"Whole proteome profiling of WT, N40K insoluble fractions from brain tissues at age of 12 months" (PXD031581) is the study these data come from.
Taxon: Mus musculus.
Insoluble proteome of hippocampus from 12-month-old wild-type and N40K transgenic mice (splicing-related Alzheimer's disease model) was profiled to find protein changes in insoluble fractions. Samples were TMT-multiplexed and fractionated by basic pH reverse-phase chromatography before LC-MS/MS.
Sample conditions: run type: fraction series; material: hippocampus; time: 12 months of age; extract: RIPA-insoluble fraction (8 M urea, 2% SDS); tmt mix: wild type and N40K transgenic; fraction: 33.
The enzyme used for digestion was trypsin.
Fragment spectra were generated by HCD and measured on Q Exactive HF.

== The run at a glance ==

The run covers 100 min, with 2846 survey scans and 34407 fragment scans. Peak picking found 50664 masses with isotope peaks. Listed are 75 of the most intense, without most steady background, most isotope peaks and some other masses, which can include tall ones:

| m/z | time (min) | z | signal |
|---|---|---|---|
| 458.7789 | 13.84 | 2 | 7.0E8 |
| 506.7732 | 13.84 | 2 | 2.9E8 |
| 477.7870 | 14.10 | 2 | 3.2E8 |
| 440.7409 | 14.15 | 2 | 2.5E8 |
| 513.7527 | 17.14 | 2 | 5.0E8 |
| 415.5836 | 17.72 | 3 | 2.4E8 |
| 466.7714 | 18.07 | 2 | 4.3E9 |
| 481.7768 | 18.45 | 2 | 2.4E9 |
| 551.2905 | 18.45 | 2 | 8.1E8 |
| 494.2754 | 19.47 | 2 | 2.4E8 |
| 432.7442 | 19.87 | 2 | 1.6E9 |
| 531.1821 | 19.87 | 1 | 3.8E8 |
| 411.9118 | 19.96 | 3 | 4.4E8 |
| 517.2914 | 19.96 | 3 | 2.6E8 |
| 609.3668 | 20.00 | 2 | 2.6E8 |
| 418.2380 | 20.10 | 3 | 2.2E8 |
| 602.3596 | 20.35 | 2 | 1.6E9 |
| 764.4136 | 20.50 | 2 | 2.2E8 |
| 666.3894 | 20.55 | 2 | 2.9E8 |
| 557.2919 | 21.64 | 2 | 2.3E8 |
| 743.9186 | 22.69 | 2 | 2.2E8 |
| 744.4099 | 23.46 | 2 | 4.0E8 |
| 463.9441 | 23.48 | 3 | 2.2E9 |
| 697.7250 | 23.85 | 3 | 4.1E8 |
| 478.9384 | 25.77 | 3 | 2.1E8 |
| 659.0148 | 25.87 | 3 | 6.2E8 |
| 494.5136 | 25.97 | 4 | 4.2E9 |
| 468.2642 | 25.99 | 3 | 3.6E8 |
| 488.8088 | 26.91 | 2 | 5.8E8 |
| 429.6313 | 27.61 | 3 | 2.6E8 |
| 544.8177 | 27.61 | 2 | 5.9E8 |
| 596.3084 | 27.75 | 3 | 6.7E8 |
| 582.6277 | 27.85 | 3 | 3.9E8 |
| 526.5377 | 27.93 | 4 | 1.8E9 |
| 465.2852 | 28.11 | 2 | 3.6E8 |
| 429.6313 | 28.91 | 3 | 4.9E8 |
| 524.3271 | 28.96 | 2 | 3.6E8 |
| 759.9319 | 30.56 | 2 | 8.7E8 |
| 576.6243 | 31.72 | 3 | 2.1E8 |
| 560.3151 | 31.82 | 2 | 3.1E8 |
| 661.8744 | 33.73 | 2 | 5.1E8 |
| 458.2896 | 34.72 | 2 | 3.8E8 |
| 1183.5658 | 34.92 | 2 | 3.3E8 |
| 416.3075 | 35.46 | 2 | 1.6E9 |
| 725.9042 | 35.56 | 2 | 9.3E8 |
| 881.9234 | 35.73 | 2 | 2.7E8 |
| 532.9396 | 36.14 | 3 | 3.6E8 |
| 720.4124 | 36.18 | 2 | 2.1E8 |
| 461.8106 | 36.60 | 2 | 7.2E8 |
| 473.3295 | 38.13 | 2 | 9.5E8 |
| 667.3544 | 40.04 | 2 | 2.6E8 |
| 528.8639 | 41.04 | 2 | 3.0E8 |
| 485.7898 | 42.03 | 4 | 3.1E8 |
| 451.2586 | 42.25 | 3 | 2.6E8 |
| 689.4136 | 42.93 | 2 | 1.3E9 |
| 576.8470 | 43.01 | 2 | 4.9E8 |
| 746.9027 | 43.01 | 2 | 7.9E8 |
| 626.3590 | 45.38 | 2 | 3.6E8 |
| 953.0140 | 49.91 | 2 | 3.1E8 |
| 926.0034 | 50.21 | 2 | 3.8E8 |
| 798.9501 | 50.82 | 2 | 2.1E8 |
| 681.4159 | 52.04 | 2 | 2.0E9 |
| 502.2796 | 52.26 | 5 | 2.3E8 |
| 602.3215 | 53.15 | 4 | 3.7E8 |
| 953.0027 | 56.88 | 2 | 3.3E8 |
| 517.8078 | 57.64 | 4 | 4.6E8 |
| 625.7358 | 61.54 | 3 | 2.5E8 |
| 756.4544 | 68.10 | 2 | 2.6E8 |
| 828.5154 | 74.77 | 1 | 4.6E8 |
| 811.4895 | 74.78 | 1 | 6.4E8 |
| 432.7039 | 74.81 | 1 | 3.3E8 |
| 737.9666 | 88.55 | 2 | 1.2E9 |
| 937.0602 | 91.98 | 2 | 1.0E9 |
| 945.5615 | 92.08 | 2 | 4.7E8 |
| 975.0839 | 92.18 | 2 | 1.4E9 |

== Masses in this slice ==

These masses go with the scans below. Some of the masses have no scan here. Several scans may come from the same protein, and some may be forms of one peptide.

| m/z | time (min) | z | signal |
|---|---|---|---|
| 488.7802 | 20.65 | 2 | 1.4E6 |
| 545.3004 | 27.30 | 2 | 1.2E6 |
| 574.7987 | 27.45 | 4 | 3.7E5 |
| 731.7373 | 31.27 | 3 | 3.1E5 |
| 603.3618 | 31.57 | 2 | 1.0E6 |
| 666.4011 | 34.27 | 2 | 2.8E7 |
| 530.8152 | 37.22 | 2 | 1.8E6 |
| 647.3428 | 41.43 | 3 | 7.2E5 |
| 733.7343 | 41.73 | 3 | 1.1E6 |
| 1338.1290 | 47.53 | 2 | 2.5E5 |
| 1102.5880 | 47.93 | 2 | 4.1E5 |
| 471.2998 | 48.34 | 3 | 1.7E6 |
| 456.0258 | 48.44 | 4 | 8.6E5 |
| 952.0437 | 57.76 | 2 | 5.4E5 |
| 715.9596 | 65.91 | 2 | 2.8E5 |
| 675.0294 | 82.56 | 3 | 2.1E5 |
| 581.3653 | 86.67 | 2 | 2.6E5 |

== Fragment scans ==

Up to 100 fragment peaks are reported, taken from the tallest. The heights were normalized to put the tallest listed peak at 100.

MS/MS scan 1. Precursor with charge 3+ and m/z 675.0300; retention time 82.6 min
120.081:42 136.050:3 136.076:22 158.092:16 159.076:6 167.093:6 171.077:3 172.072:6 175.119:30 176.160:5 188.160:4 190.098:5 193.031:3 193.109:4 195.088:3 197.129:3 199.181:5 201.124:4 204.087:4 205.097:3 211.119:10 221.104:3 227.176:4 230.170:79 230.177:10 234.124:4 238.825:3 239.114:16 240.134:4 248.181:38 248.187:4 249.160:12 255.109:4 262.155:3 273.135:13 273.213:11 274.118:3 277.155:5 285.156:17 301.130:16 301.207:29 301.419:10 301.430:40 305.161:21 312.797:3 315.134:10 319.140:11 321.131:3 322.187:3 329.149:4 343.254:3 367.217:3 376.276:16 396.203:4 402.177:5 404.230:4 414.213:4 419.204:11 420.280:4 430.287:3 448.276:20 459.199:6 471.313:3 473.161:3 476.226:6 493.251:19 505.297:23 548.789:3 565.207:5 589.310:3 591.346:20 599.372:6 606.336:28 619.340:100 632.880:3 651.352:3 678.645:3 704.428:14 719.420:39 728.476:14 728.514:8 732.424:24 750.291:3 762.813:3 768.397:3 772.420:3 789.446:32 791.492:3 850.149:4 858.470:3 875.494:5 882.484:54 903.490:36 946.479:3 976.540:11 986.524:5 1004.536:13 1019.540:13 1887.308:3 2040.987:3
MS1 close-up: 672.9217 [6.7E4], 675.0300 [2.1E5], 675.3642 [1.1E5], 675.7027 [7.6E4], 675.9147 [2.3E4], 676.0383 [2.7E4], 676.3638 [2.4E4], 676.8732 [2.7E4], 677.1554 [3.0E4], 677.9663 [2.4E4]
Fragment assignments: 120.08 [imm(F)], 136.08 [imm(Y)], 158.09 [y1-NH3], 172.07 [int(GN)], 175.12 [y1], 199.18 [int(LL-CO)], 205.10 [int(FG)], 211.12 [int(TH-CO)], 221.10 [int(TH-H2O)], 227.18 [int(LL)], 230.17 [tag ion], 239.11 [int(TH)], 249.16 [int(YL-CO)], 273.14 [int(HY-CO)], 273.21 [a1], 277.16 [int(YL)], 285.16 [int(GNL)], 301.13 [int(HY)], 301.21 [b1], 305.16 [y2-NH3], 319.14 [int(FGN)], 322.19 [y2], 402.18 [int(THY)], 414.21 [int(HYL)], 419.20 [y3-NH3], 420.28 [a2], 448.28 [b2], 476.23 [y4-NH3], 493.25 [y4], 505.30 [b3], 589.31 [y5-NH3], 591.35 [a4], 606.34 [y5], 619.34 [b4], 704.43 [a5], 719.42 [y6], 732.42 [b5], 772.42 [b6-NH3], 789.45 [b6], 875.49 [a7], 882.48 [y7], 903.49 [b7], 976.54 [a8], 986.52 [b8-H2O], 1004.54 [b8], 1019.54 [y8]
Peptide candidates:
1) [TMT6plex]-AFGNLGNTHYLLGNFR | 99%
Protein: G-protein-signaling modulator 2 (Gpsm2, Q8VDU0)

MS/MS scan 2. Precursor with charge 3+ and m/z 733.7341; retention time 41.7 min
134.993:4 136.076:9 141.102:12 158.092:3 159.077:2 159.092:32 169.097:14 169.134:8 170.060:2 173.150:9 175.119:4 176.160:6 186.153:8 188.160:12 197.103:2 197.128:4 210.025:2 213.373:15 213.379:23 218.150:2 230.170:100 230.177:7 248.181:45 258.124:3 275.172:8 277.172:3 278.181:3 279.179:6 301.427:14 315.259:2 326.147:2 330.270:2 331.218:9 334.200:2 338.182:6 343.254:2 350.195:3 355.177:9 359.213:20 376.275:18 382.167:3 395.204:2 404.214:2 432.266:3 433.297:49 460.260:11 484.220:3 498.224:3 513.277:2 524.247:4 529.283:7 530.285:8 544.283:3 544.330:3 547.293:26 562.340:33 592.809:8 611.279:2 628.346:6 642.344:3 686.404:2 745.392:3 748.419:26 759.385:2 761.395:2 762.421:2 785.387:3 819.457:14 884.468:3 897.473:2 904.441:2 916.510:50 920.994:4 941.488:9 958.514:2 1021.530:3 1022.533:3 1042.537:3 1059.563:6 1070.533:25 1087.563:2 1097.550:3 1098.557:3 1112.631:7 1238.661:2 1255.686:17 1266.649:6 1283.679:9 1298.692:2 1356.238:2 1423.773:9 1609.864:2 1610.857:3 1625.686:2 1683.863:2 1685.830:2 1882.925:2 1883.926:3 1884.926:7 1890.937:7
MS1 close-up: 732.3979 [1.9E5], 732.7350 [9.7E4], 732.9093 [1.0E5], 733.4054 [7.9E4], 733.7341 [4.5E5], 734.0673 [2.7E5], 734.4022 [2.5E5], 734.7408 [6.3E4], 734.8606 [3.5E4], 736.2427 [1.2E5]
Fragment assignments: 141.10 [int(PA-CO)], 159.09 [imm(W)], 169.10 [int(PA)], 169.13 [int(PV-CO)], 197.13 [int(PV)], 230.17 [tag ion], 258.12 [int(AW)], 331.22 [a1], 355.18 [int(PAW)], 359.21 [b1], 376.28 [y1], 432.27 [a2], 433.30 [y2], 460.26 [b2], 484.22 [int(PAWE)], 529.28 [b3-H2O], 544.28 [b8^2], 544.33 [y3-H2O], 547.29 [b3], 562.34 [y3], 592.81 [b9^2], 642.34 [b10^2], 745.39 [b5], 748.42 [y4], 819.46 [y5], 884.47 [b6-NH3], 916.51 [y6], 920.99 [y15^2], 941.49 [b7-NH3], 958.51 [b7], 1059.56 [a8], 1070.53 [b8-NH3], 1087.56 [b8], 1112.63 [y8], 1255.69 [a10], 1266.65 [b10-NH3], 1283.68 [b10], 1298.69 [y10]
Peptide candidates:
1) [TMT6plex]-ETSPTRGEPVPAWEGK[TMT6plex] | 99%
Protein: Microtubule-associated protein 1A (Map1a, Q9QYR6)

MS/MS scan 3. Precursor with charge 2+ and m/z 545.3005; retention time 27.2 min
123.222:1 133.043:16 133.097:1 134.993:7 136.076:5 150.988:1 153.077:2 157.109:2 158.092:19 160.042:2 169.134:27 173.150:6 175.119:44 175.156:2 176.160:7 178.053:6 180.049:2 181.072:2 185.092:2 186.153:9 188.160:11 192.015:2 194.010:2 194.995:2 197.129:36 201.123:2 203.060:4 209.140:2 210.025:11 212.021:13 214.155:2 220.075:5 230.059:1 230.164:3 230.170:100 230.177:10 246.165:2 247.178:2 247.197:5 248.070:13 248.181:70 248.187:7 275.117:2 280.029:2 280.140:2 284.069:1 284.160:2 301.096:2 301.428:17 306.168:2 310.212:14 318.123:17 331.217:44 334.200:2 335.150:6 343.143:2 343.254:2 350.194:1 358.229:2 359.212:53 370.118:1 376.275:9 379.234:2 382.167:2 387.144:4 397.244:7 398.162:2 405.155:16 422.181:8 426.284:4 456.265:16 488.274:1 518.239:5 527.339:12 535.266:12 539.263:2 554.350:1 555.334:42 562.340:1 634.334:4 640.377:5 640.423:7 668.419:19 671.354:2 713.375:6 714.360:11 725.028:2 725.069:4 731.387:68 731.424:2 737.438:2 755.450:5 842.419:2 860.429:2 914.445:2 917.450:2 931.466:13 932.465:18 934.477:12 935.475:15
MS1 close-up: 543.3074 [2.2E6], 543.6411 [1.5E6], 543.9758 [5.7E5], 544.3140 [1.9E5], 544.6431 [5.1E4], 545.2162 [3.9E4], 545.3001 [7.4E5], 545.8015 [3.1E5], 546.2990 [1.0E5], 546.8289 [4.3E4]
Fragment assignments: 133.04 [imm(C(cam))], 157.11 [y1-H2O], 158.09 [y1-NH3], 169.13 [int(PV-CO)], 175.12 [y1], 197.13 [int(PV)], 201.12 [int(LS)], 220.08 [int(SC[Carbamidomethyl]-CO)], 230.06 [int(SC[Carbamidomethyl]-H2O)], 230.17 [tag ion], 248.07 [int(SC[Carbamidomethyl])], 310.21 [int(PVL)], 318.12 [y2-NH3], 331.22 [a1], 335.15 [y2], 359.21 [b1], 397.24 [int(PVLS)], 405.16 [y3-NH3], 422.18 [y3], 456.27 [b2], 518.24 [y4-NH3], 527.34 [a3], 535.27 [y4], 555.33 [b3], 634.33 [y5], 640.42 [a4], 668.42 [b4], 713.38 [y6-H2O], 714.36 [y6-NH3], 731.39 [y6], 737.44 [b5-H2O], 755.45 [b5]
Peptide candidates:
1) [TMT6plex]-EPVLSC[Carbamidomethyl]R | 99%
Protein: Ciliary neurotrophic factor receptor subunit alpha (Cntfr, O88507)

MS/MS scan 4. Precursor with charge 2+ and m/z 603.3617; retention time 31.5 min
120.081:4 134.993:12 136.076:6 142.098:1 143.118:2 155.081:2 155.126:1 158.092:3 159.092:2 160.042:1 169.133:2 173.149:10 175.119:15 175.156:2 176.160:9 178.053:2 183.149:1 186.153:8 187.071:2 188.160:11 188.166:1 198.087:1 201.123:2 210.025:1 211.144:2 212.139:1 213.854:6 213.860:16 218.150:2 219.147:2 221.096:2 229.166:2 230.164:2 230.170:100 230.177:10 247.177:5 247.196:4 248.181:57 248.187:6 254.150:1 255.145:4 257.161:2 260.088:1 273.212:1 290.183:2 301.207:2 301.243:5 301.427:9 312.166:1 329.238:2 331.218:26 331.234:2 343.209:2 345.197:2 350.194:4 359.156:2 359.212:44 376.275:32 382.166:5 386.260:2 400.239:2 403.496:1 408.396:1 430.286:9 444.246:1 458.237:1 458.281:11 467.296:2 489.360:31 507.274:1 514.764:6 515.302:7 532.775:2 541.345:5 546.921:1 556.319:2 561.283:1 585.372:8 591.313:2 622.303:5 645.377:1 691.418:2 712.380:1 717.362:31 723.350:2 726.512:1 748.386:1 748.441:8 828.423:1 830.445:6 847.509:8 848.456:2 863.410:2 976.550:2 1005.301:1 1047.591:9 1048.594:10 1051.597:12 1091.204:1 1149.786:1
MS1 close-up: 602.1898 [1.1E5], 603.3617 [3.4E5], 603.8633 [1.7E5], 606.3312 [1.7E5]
Fragment assignments: 230.17 [tag ion], 260.09 [int(GSD)], 331.22 [a1], 359.16 [int(VGSD)], 359.21 [b1], 376.28 [y1], 430.29 [a2], 458.28 [b2], 489.36 [y2], 515.30 [b3], 691.42 [y4], 717.36 [b5], 748.44 [y5], 830.45 [b6], 847.51 [y6]
Peptide candidates:
1) [TMT6plex]-EVGSDLK[TMT6plex] | 95%
Protein: RAD50-interacting protein 1 (Rint1, Q8BZ36)

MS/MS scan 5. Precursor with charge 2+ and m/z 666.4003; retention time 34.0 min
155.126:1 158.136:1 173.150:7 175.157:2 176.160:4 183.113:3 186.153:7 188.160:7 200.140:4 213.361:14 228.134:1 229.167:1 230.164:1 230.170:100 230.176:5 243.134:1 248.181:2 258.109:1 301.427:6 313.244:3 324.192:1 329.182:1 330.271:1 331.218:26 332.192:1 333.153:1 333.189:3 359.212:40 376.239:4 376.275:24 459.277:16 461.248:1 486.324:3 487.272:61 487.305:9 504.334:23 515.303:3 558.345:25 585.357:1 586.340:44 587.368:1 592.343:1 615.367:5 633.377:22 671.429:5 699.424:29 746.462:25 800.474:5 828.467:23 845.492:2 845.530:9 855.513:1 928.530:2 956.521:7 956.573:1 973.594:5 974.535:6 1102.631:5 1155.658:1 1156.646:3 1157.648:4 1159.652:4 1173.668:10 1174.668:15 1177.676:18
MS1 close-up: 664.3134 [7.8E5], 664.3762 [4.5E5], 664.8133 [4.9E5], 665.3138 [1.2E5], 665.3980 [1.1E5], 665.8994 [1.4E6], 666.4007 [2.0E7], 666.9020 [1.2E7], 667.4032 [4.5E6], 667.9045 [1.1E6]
Fragment assignments: 200.14 [int(QV-CO)], 228.13 [int(QV)], 230.17 [tag ion], 243.13 [int(LE)], 258.11 [int(EQ)], 331.22 [a1], 359.21 [b1], 376.28 [y1], 459.28 [a2], 486.32 [y2-H2O], 487.27 [b2], 504.33 [y2], 558.35 [a3], 586.34 [b3], 615.37 [y3-H2O], 633.38 [y3], 671.43 [a4], 699.42 [b4], 746.46 [y4], 800.47 [a5], 828.47 [b5], 845.53 [y5], 928.53 [a6], 956.52 [b6], 973.59 [y6]
Peptide candidates:
1) [TMT6plex]-EQVLEQK[TMT6plex] | 99%
Protein: Microtubule-associated protein 1A (Map1a, Q9QYR6)

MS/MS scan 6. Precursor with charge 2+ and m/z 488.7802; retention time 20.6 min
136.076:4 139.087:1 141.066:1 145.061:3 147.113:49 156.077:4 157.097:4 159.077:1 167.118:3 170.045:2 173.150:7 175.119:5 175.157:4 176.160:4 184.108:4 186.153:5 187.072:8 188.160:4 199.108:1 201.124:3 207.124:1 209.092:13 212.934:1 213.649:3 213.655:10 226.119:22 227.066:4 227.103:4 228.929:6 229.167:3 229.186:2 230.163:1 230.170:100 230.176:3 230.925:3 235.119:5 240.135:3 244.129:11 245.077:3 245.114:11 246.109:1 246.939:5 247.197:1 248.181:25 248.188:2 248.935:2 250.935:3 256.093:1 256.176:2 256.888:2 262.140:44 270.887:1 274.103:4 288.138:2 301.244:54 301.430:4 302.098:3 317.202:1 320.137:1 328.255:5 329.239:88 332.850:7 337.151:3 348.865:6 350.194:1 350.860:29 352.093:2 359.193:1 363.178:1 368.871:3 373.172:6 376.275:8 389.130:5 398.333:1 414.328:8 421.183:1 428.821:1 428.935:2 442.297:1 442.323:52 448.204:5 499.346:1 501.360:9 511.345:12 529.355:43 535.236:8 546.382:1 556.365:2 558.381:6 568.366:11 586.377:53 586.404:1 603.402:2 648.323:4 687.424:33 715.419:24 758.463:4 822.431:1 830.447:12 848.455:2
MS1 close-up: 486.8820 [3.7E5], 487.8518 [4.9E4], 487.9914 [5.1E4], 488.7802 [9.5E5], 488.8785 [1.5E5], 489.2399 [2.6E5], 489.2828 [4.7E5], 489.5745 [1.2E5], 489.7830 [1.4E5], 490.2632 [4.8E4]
Fragment assignments: no assignments
Peptide candidates: none found

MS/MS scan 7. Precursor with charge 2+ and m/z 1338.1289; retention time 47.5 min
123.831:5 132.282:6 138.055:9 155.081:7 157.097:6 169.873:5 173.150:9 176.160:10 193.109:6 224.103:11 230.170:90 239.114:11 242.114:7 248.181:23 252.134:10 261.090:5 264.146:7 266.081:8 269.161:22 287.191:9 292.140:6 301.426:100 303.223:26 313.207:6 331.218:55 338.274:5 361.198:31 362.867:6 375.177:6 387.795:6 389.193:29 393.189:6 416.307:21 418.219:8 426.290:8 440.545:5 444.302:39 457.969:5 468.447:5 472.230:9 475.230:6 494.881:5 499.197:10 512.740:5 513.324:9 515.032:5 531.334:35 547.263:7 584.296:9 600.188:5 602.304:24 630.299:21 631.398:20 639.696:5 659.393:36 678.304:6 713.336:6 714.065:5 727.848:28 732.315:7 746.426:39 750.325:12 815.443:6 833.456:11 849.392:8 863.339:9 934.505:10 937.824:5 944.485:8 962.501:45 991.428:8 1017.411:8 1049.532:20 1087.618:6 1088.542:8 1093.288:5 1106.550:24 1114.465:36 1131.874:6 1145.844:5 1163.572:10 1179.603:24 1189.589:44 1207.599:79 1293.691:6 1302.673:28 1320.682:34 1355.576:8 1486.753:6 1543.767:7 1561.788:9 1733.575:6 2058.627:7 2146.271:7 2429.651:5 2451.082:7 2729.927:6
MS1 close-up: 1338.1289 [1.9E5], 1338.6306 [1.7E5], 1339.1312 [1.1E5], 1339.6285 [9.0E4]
Fragment assignments: 155.08 [int(GP)], 224.10 [int(PSG-H2O)], 230.17 [tag ion], 239.11 [int(HT)], 242.11 [int(PSG)], 252.13 [int(GPP)], 261.09 [int(ME)], 266.08 [y2], 292.14 [int(PGH)], 303.22 [a1], 331.22 [b1], 389.19 [int(PPGH)], 393.19 [int(PGHT)], 416.31 [a2], 426.29 [b2-H2O], 444.30 [b2], 499.20 [int(HTME)], 513.32 [b3-H2O], 531.33 [b3], 631.40 [a4], 659.39 [b4], 746.43 [b5], 815.44 [b6-H2O], 833.46 [b6], 863.34 [y7], 934.51 [a7], 944.49 [b7-H2O], 962.50 [b7], 1017.41 [y9], 1049.53 [b8], 1088.54 [b9-H2O], 1106.55 [b9], 1114.47 [y10], 1179.60 [a10], 1189.59 [b10-H2O], 1207.60 [b10], 1302.67 [b11-H2O], 1320.68 [b11], 1355.58 [y13], 1486.75 [b13-H2O], 1543.77 [b14-H2O], 1561.79 [b14]
Peptide candidates:
1) [TMT6plex]-TLSQSSESGTLPSGPPGHTMEVSC[Carbamidomethyl] | 99%
Protein: Protein NDRG2 (Ndrg2, Q9QYG0)

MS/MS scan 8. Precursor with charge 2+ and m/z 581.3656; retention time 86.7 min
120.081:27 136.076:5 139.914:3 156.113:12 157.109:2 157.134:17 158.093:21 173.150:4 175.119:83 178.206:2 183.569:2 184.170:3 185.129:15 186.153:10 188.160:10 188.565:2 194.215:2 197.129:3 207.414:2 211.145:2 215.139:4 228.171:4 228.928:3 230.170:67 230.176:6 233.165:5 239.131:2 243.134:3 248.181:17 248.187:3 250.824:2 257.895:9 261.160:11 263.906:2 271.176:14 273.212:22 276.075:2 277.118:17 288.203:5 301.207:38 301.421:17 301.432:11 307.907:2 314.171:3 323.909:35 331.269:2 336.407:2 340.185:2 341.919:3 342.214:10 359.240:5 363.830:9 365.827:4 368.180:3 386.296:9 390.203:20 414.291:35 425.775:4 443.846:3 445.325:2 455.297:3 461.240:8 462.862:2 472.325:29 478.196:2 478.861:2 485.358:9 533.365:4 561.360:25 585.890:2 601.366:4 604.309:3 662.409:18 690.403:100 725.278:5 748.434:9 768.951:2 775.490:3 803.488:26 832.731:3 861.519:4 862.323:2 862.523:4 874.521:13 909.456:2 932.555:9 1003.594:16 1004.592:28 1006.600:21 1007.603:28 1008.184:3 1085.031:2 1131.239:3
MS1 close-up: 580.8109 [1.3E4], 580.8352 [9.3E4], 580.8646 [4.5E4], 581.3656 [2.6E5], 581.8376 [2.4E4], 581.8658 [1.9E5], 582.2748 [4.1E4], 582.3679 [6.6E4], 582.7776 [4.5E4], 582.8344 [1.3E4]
Fragment assignments: 120.08 [imm(F)], 157.11 [y1-H2O], 157.13 [int(IA-CO)], 158.09 [y1-NH3], 175.12 [y1], 185.13 [int(IA)], 215.14 [int(EI-CO)], 230.17 [tag ion], 233.17 [int(LF-CO)], 243.13 [int(EI)], 261.16 [int(LF)], 271.18 [y2-NH3], 273.21 [a1], 277.12 [int(FE)], 288.20 [y2], 301.21 [b1], 314.17 [int(EIA)], 342.21 [y3-NH3], 359.24 [y3], 386.30 [a2], 390.20 [int(LFE)], 414.29 [b2], 455.30 [y4-NH3], 461.24 [int(FEIA)], 472.33 [y4], 533.37 [a3], 561.36 [b3], 601.37 [y5], 662.41 [a4], 690.40 [b4], 748.43 [y6], 775.49 [a5], 803.49 [b5], 861.52 [y7], 862.52 [y7 M+1], 874.52 [b6]
Peptide candidates:
1) [TMT6plex]-ALFEIALR | 99%
Protein: Activating signal cointegrator 1 complex subunit 3 (Ascc3, E9PZJ8)

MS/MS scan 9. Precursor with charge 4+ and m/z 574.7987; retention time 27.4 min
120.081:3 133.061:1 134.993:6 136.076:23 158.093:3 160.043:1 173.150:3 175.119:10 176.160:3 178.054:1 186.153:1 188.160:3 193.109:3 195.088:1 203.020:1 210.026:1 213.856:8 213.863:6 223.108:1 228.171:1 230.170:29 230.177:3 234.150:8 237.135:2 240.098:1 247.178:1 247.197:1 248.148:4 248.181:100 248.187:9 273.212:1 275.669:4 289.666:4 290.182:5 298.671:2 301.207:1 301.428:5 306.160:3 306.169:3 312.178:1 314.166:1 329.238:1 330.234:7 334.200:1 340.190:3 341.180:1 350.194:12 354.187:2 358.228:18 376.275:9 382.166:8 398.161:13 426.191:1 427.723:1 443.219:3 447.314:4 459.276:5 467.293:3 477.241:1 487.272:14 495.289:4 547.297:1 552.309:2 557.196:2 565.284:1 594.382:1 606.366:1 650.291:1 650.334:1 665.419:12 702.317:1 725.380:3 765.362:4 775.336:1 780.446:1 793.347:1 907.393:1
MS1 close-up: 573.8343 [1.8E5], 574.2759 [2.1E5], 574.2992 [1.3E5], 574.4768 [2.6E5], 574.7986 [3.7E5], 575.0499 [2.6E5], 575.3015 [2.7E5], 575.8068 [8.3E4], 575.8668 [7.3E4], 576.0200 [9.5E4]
Fragment assignments: 120.08 [imm(F)], 136.08 [imm(Y)], 230.17 [tag ion], 248.15 [b2^2], 289.67 [b3-H2O^2], 298.67 [b3^2], 330.23 [a1], 354.19 [b4-H2O^2], 358.23 [b1], 376.28 [y1], 447.31 [y2], 467.29 [a2], 495.29 [b2], 594.38 [y3], 665.42 [y4], 725.38 [b4], 780.45 [y5]
Peptide candidates:
1) [TMT6plex]-QHTEQEASYGRDAFAK[TMT6plex] | 99%
Protein: Unconventional myosin-Id (Myo1d, Q5SYD0)

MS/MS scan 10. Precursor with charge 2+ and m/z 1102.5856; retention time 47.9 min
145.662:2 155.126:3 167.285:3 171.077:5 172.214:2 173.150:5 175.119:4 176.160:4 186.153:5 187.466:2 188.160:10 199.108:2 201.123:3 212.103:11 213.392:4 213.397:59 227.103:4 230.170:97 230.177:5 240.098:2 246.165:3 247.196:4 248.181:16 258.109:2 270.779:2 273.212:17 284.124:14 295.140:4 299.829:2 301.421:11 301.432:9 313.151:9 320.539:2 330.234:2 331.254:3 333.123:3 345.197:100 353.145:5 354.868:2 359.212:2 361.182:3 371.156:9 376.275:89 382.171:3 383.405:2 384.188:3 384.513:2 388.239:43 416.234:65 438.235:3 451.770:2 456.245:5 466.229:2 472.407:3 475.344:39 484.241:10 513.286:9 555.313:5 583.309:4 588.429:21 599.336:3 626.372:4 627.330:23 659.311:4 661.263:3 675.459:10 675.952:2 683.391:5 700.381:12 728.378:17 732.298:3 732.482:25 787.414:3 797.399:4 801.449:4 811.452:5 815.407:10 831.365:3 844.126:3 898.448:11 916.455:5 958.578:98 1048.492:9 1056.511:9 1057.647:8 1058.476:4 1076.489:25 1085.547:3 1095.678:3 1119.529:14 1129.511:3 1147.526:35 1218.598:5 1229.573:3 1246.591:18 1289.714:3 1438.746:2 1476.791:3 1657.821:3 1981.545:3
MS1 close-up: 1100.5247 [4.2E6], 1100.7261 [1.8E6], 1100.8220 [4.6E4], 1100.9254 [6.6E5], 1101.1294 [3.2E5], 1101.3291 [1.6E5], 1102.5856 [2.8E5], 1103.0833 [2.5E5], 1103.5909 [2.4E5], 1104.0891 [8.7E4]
Fragment assignments: 199.11 [int(PE-CO)], 201.12 [int(SL)], 212.10 [int(PN)], 227.10 [int(PE)], 230.17 [tag ion], 284.12 [int(PEG)], 295.14 [int(PNT-H2O)], 313.15 [int(PNT)], 333.12 [int(TC[Carbamidomethyl]A)], 345.20 [b1], 371.16 [int(PEGS)], 376.28 [y1], 384.19 [int(APNT)], 388.24 [a2], 416.23 [b2], 475.34 [y2], 484.24 [int(PEGSL)], 513.29 [b3], 583.31 [int(PEGSLV)], 588.43 [y3], 599.34 [a4], 627.33 [b4], 661.26 [int(PNTSTC[Carbamidomethyl])], 675.46 [y4], 700.38 [a5], 728.38 [b5], 732.48 [y5], 787.41 [a6], 797.40 [b6-H2O], 815.41 [b6], 898.45 [b7-H2O], 916.46 [b7], 958.58 [y7], 1048.49 [a8], 1057.65 [y8], 1058.48 [b8-H2O], 1076.49 [b8], 1119.53 [a9], 1129.51 [b9-H2O], 1147.53 [b9], 1218.60 [a10], 1229.57 [b10-NH3], 1246.59 [b10], 1476.79 [y12]
Peptide candidates:
1) [TMT6plex]-DAPNTSTC[Carbamidomethyl]AVPEGSLVK[TMT6plex] | 99%
Protein: G protein-regulated inducer of neurite outgrowth 3 (Gprin3, Q8BWS5)

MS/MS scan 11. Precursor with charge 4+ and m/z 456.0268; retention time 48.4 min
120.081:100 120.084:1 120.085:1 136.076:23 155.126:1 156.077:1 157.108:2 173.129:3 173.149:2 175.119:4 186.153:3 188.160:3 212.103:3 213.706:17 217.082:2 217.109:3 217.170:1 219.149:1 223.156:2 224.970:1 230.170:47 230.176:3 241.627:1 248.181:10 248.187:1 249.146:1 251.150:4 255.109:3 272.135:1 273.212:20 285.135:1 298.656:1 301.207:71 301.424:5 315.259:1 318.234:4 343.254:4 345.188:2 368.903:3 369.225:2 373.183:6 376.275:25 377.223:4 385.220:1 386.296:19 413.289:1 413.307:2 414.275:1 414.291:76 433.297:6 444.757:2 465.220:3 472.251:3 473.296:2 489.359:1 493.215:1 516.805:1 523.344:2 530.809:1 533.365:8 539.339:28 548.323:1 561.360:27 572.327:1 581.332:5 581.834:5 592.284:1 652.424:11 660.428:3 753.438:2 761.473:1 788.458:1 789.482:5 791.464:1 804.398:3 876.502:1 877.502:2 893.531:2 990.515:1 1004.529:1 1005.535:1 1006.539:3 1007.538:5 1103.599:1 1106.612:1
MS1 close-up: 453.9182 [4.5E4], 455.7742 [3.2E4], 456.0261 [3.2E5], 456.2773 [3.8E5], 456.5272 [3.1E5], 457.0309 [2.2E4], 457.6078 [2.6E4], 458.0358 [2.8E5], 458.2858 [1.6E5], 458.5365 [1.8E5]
Fragment assignments: 120.08 [imm(F)], 136.08 [imm(Y)], 217.08 [int(TD)], 223.16 [int(HL-CO)], 230.17 [tag ion], 251.15 [int(HL)], 272.14 [int(DR)], 273.21 [a1], 301.21 [b1], 373.18 [int(TDR)], 376.28 [y1], 386.30 [a2], 414.29 [b2], 472.25 [int(VTDR)], 473.30 [y5^2], 516.81 [b7^2], 530.81 [y6^2], 533.37 [a3], 539.34 [y2], 561.36 [b3], 572.33 [y7-H2O^2], 581.33 [y7^2], 581.83 [y7^2 M+1], 652.42 [y3], 660.43 [b4], 761.47 [b5], 789.48 [y4], 876.50 [b6]
Peptide candidates:
1) [TMT6plex]-AIFVTDRHLYK[TMT6plex] | 99%
Protein: Unconventional myosin-Id (Myo1d, Q5SYD0)

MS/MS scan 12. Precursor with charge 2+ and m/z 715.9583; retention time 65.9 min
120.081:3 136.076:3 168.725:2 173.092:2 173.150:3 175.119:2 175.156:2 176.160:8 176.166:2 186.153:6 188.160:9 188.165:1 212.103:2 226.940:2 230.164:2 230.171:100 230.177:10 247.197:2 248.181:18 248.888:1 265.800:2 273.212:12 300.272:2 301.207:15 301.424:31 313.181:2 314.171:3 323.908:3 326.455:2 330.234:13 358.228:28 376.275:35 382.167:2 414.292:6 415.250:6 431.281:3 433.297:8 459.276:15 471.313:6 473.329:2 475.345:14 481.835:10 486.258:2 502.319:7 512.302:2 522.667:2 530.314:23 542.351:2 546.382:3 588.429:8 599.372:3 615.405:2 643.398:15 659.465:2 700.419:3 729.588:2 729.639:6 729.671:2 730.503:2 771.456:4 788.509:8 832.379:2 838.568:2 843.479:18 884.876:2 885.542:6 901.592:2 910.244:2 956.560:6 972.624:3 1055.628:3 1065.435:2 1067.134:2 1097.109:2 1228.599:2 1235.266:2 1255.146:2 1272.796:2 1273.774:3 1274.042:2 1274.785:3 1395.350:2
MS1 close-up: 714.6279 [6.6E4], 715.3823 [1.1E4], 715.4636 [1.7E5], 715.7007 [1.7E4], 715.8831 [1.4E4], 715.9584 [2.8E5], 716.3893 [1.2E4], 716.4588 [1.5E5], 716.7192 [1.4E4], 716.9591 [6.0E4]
Fragment assignments: 230.17 [tag ion], 314.17 [int(LAE)], 330.23 [a1], 358.23 [b1], 376.28 [y1], 431.28 [a2], 459.28 [b2], 475.35 [y2], 502.32 [a3], 512.30 [b3-H2O], 530.31 [b3], 588.43 [y3], 615.41 [a4], 643.40 [b4], 788.51 [y5], 843.48 [b6], 901.59 [y6], 956.56 [b7], 972.62 [y7], 1055.63 [b8]
Peptide candidates:
1) [TMT6plex]-QTALAELVK[TMT6plex] | 90%
Protein: Albumin (Alb, P07724)

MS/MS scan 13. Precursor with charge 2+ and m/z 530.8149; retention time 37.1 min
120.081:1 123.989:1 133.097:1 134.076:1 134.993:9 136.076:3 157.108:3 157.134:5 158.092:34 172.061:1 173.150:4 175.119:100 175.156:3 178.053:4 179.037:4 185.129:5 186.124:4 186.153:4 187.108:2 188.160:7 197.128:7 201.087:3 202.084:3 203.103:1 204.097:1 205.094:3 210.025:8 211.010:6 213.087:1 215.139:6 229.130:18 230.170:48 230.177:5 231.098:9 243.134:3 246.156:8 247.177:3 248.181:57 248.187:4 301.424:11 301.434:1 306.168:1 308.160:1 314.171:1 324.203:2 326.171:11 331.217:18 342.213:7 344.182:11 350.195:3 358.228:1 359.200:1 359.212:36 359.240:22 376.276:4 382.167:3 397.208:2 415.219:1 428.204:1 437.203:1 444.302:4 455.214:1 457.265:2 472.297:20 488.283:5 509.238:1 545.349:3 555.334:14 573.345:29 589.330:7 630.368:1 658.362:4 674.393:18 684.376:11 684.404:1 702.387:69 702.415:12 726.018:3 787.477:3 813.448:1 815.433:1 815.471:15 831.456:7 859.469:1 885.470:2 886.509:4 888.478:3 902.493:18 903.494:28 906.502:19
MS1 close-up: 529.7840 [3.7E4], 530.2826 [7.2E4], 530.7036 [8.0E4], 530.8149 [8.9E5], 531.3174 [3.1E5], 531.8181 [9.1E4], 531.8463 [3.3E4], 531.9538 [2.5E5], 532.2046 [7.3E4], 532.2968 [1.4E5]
Fragment assignments: 157.11 [y1-H2O], 157.13 [int(LA-CO)], 158.09 [y1-NH3], 175.12 [y1], 185.13 [int(LA)], 197.13 [int(LT-H2O)], 203.10 [int(TE-CO)], 213.09 [int(TE-H2O)], 215.14 [int(LT)], 229.13 [y2-NH3], 230.17 [tag ion], 231.10 [int(TE)], 243.13 [int(EL)], 246.16 [y2], 314.17 [int(ELA)], 326.17 [int(LTE-H2O)], 331.22 [a1], 342.21 [y3-NH3], 344.18 [int(LTE)], 359.21 [b1], 359.24 [y3], 415.22 [int(TELA)], 444.30 [a2], 457.27 [int(LTEL)], 472.30 [b2], 488.28 [y4], 545.35 [a3], 555.33 [b3-H2O], 573.35 [b3], 589.33 [y5], 674.39 [a4], 684.38 [b4-H2O], 684.40 [y6-H2O], 702.39 [b4], 702.42 [y6], 787.48 [a5], 815.47 [b5], 886.51 [b6]
Peptide candidates:
1) [TMT6plex]-ELTELAR | 99%
Protein: Fatty acid CoA ligase Acsl3 (Acsl3, Q9CZW4)

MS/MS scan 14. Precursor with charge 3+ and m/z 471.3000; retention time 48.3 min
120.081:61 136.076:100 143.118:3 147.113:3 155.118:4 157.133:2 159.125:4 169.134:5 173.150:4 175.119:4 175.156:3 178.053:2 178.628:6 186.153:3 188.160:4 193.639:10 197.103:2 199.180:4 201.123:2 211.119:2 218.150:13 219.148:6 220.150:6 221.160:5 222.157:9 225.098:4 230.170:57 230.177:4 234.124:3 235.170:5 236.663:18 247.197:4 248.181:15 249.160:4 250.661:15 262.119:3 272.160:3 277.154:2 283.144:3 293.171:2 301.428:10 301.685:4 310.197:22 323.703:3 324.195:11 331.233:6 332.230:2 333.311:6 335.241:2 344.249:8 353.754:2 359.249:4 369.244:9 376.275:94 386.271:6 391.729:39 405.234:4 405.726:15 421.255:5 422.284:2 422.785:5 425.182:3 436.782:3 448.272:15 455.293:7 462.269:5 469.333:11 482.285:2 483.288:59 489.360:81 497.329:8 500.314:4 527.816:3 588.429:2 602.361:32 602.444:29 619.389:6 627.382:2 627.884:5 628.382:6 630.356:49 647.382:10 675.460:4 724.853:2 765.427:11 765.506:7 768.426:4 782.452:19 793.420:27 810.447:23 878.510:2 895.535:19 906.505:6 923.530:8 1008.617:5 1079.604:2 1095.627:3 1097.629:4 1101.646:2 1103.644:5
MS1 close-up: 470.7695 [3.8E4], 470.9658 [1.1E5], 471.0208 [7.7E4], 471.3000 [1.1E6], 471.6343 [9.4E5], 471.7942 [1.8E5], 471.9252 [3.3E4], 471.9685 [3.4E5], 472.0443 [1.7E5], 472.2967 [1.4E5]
Fragment assignments: 120.08 [imm(F)], 136.08 [imm(Y)], 193.64 [b1^2], 230.17 [tag ion], 234.12 [int(NF-CO)], 249.16 [int(YI-CO)], 250.66 [b2^2], 262.12 [int(NF)], 277.15 [int(YI)], 324.20 [b3^2], 359.25 [y1-NH3], 376.28 [y1], 386.27 [b1], 405.73 [b4^2], 425.18 [int(NFY)], 462.27 [b5^2], 483.29 [b2-NH3], 489.36 [y2], 500.31 [b2], 602.44 [y3], 619.39 [a3], 630.36 [b3-NH3], 647.38 [b3], 765.51 [y4], 782.45 [a4], 793.42 [b4-NH3], 810.45 [b4], 895.54 [a5], 906.51 [b5-NH3], 923.53 [b5]
Peptide candidates:
1) [TMT6plex]-RNFYIIK[TMT6plex] | 50%
2) [TMT6plex]-RNFYLLK[TMT6plex] | 50%
The I/L forms fit the peaks equally well.
Protein: Tyrosine--tRNA ligase, mitochondrial (Yars2, Q8BYL4) (or a close relative)

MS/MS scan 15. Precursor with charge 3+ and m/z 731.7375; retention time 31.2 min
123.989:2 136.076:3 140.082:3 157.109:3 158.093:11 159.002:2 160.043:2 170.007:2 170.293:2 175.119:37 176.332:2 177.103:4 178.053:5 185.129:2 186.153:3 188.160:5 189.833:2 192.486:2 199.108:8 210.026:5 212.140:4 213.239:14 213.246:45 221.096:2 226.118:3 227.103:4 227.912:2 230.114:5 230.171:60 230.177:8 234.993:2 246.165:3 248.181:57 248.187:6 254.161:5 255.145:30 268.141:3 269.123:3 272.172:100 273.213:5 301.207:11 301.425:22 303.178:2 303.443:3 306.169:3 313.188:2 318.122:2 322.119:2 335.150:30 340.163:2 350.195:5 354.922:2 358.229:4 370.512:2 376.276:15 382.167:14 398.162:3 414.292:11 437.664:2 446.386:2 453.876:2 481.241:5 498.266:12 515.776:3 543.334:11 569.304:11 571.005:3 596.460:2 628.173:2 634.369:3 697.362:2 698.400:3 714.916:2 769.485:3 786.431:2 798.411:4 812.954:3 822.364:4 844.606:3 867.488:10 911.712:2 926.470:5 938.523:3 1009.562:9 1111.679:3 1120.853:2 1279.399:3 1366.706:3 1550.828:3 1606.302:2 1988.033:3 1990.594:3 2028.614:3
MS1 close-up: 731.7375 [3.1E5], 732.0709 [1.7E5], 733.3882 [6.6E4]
Fragment assignments: 157.11 [y1-H2O], 158.09 [y1-NH3], 175.12 [y1], 230.17 [tag ion], 254.16 [y2-H2O], 255.15 [y2-NH3], 272.17 [y2], 273.21 [a1], 301.21 [b1], 313.19 [int(ALQ)], 414.29 [b2], 481.24 [y4-NH3], 498.27 [y4], 543.33 [b3], 569.30 [y5], 634.37 [b10^2], 697.36 [y6], 698.40 [b11^2], 798.41 [y7], 812.95 [b13^2], 867.49 [b6-NH3], 926.47 [y8], 938.52 [b7-NH3], 1009.56 [b8-NH3], 1366.71 [y13]
Peptide candidates:
1) [TMT6plex]-ALEQRGAALQQTQAPEPR | 99%
Protein: Microtubule-associated protein 1A (Map1a, Q9QYR6)

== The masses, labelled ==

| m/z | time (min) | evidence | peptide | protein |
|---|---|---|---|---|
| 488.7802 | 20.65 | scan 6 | no label | - |
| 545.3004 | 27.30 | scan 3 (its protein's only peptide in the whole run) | [TMT6plex]-EPVLSC[Carbamidomethyl]R | Cntfr (rests on one peptide) |
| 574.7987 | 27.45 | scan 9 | [TMT6plex]-QHTEQEASYGRDAFAK[TMT6plex] | Myo1d |
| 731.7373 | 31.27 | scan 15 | [TMT6plex]-ALEQRGAALQQTQAPEPR | Map1a |
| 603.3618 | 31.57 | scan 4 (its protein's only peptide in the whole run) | [TMT6plex]-EVGSDLK[TMT6plex] | Rint1 (rests on one peptide) |
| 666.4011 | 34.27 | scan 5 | [TMT6plex]-EQVLEQK[TMT6plex] | Map1a |
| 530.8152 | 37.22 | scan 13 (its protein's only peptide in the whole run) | [TMT6plex]-ELTELAR | Acsl3 (rests on one peptide) |
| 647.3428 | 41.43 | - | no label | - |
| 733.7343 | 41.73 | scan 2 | [TMT6plex]-ETSPTRGEPVPAWEGK[TMT6plex] | Map1a |
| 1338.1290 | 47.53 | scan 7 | [TMT6plex]-TLSQSSESGTLPSGPPGHTMEVSC[Carbamidomethyl] | Ndrg2 |
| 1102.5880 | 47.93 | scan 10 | [TMT6plex]-DAPNTSTC[Carbamidomethyl]AVPEGSLVK[TMT6plex] | Gprin3 |
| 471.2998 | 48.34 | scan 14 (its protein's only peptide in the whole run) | [TMT6plex]-RNFYIIK[TMT6plex] (I or L uncertain) | Yars2 (or a close relative) (rests on one peptide) |
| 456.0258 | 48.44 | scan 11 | [TMT6plex]-AIFVTDRHLYK[TMT6plex] | Myo1d |
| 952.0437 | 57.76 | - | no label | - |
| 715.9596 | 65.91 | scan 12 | [TMT6plex]-QTALAELVK[TMT6plex] | Alb |
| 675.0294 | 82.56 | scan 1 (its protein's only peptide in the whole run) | [TMT6plex]-AFGNLGNTHYLLGNFR | Gpsm2 (rests on one peptide) |
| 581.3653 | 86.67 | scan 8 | [TMT6plex]-ALFEIALR | Ascc3 |

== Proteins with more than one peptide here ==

- Scans 2, 5 and 15: 3 peptides of Microtubule-associated protein 1A (Map1a, Q9QYR6). These scans cover residues 1433-1450, 1520-1526 and 1632-1647 of its 2776 residues.
- Scans 9 and 11: 2 peptides of Unconventional myosin-Id (Myo1d, Q5SYD0). These scans cover residues 330-345 and 876-886 of its 1006 residues.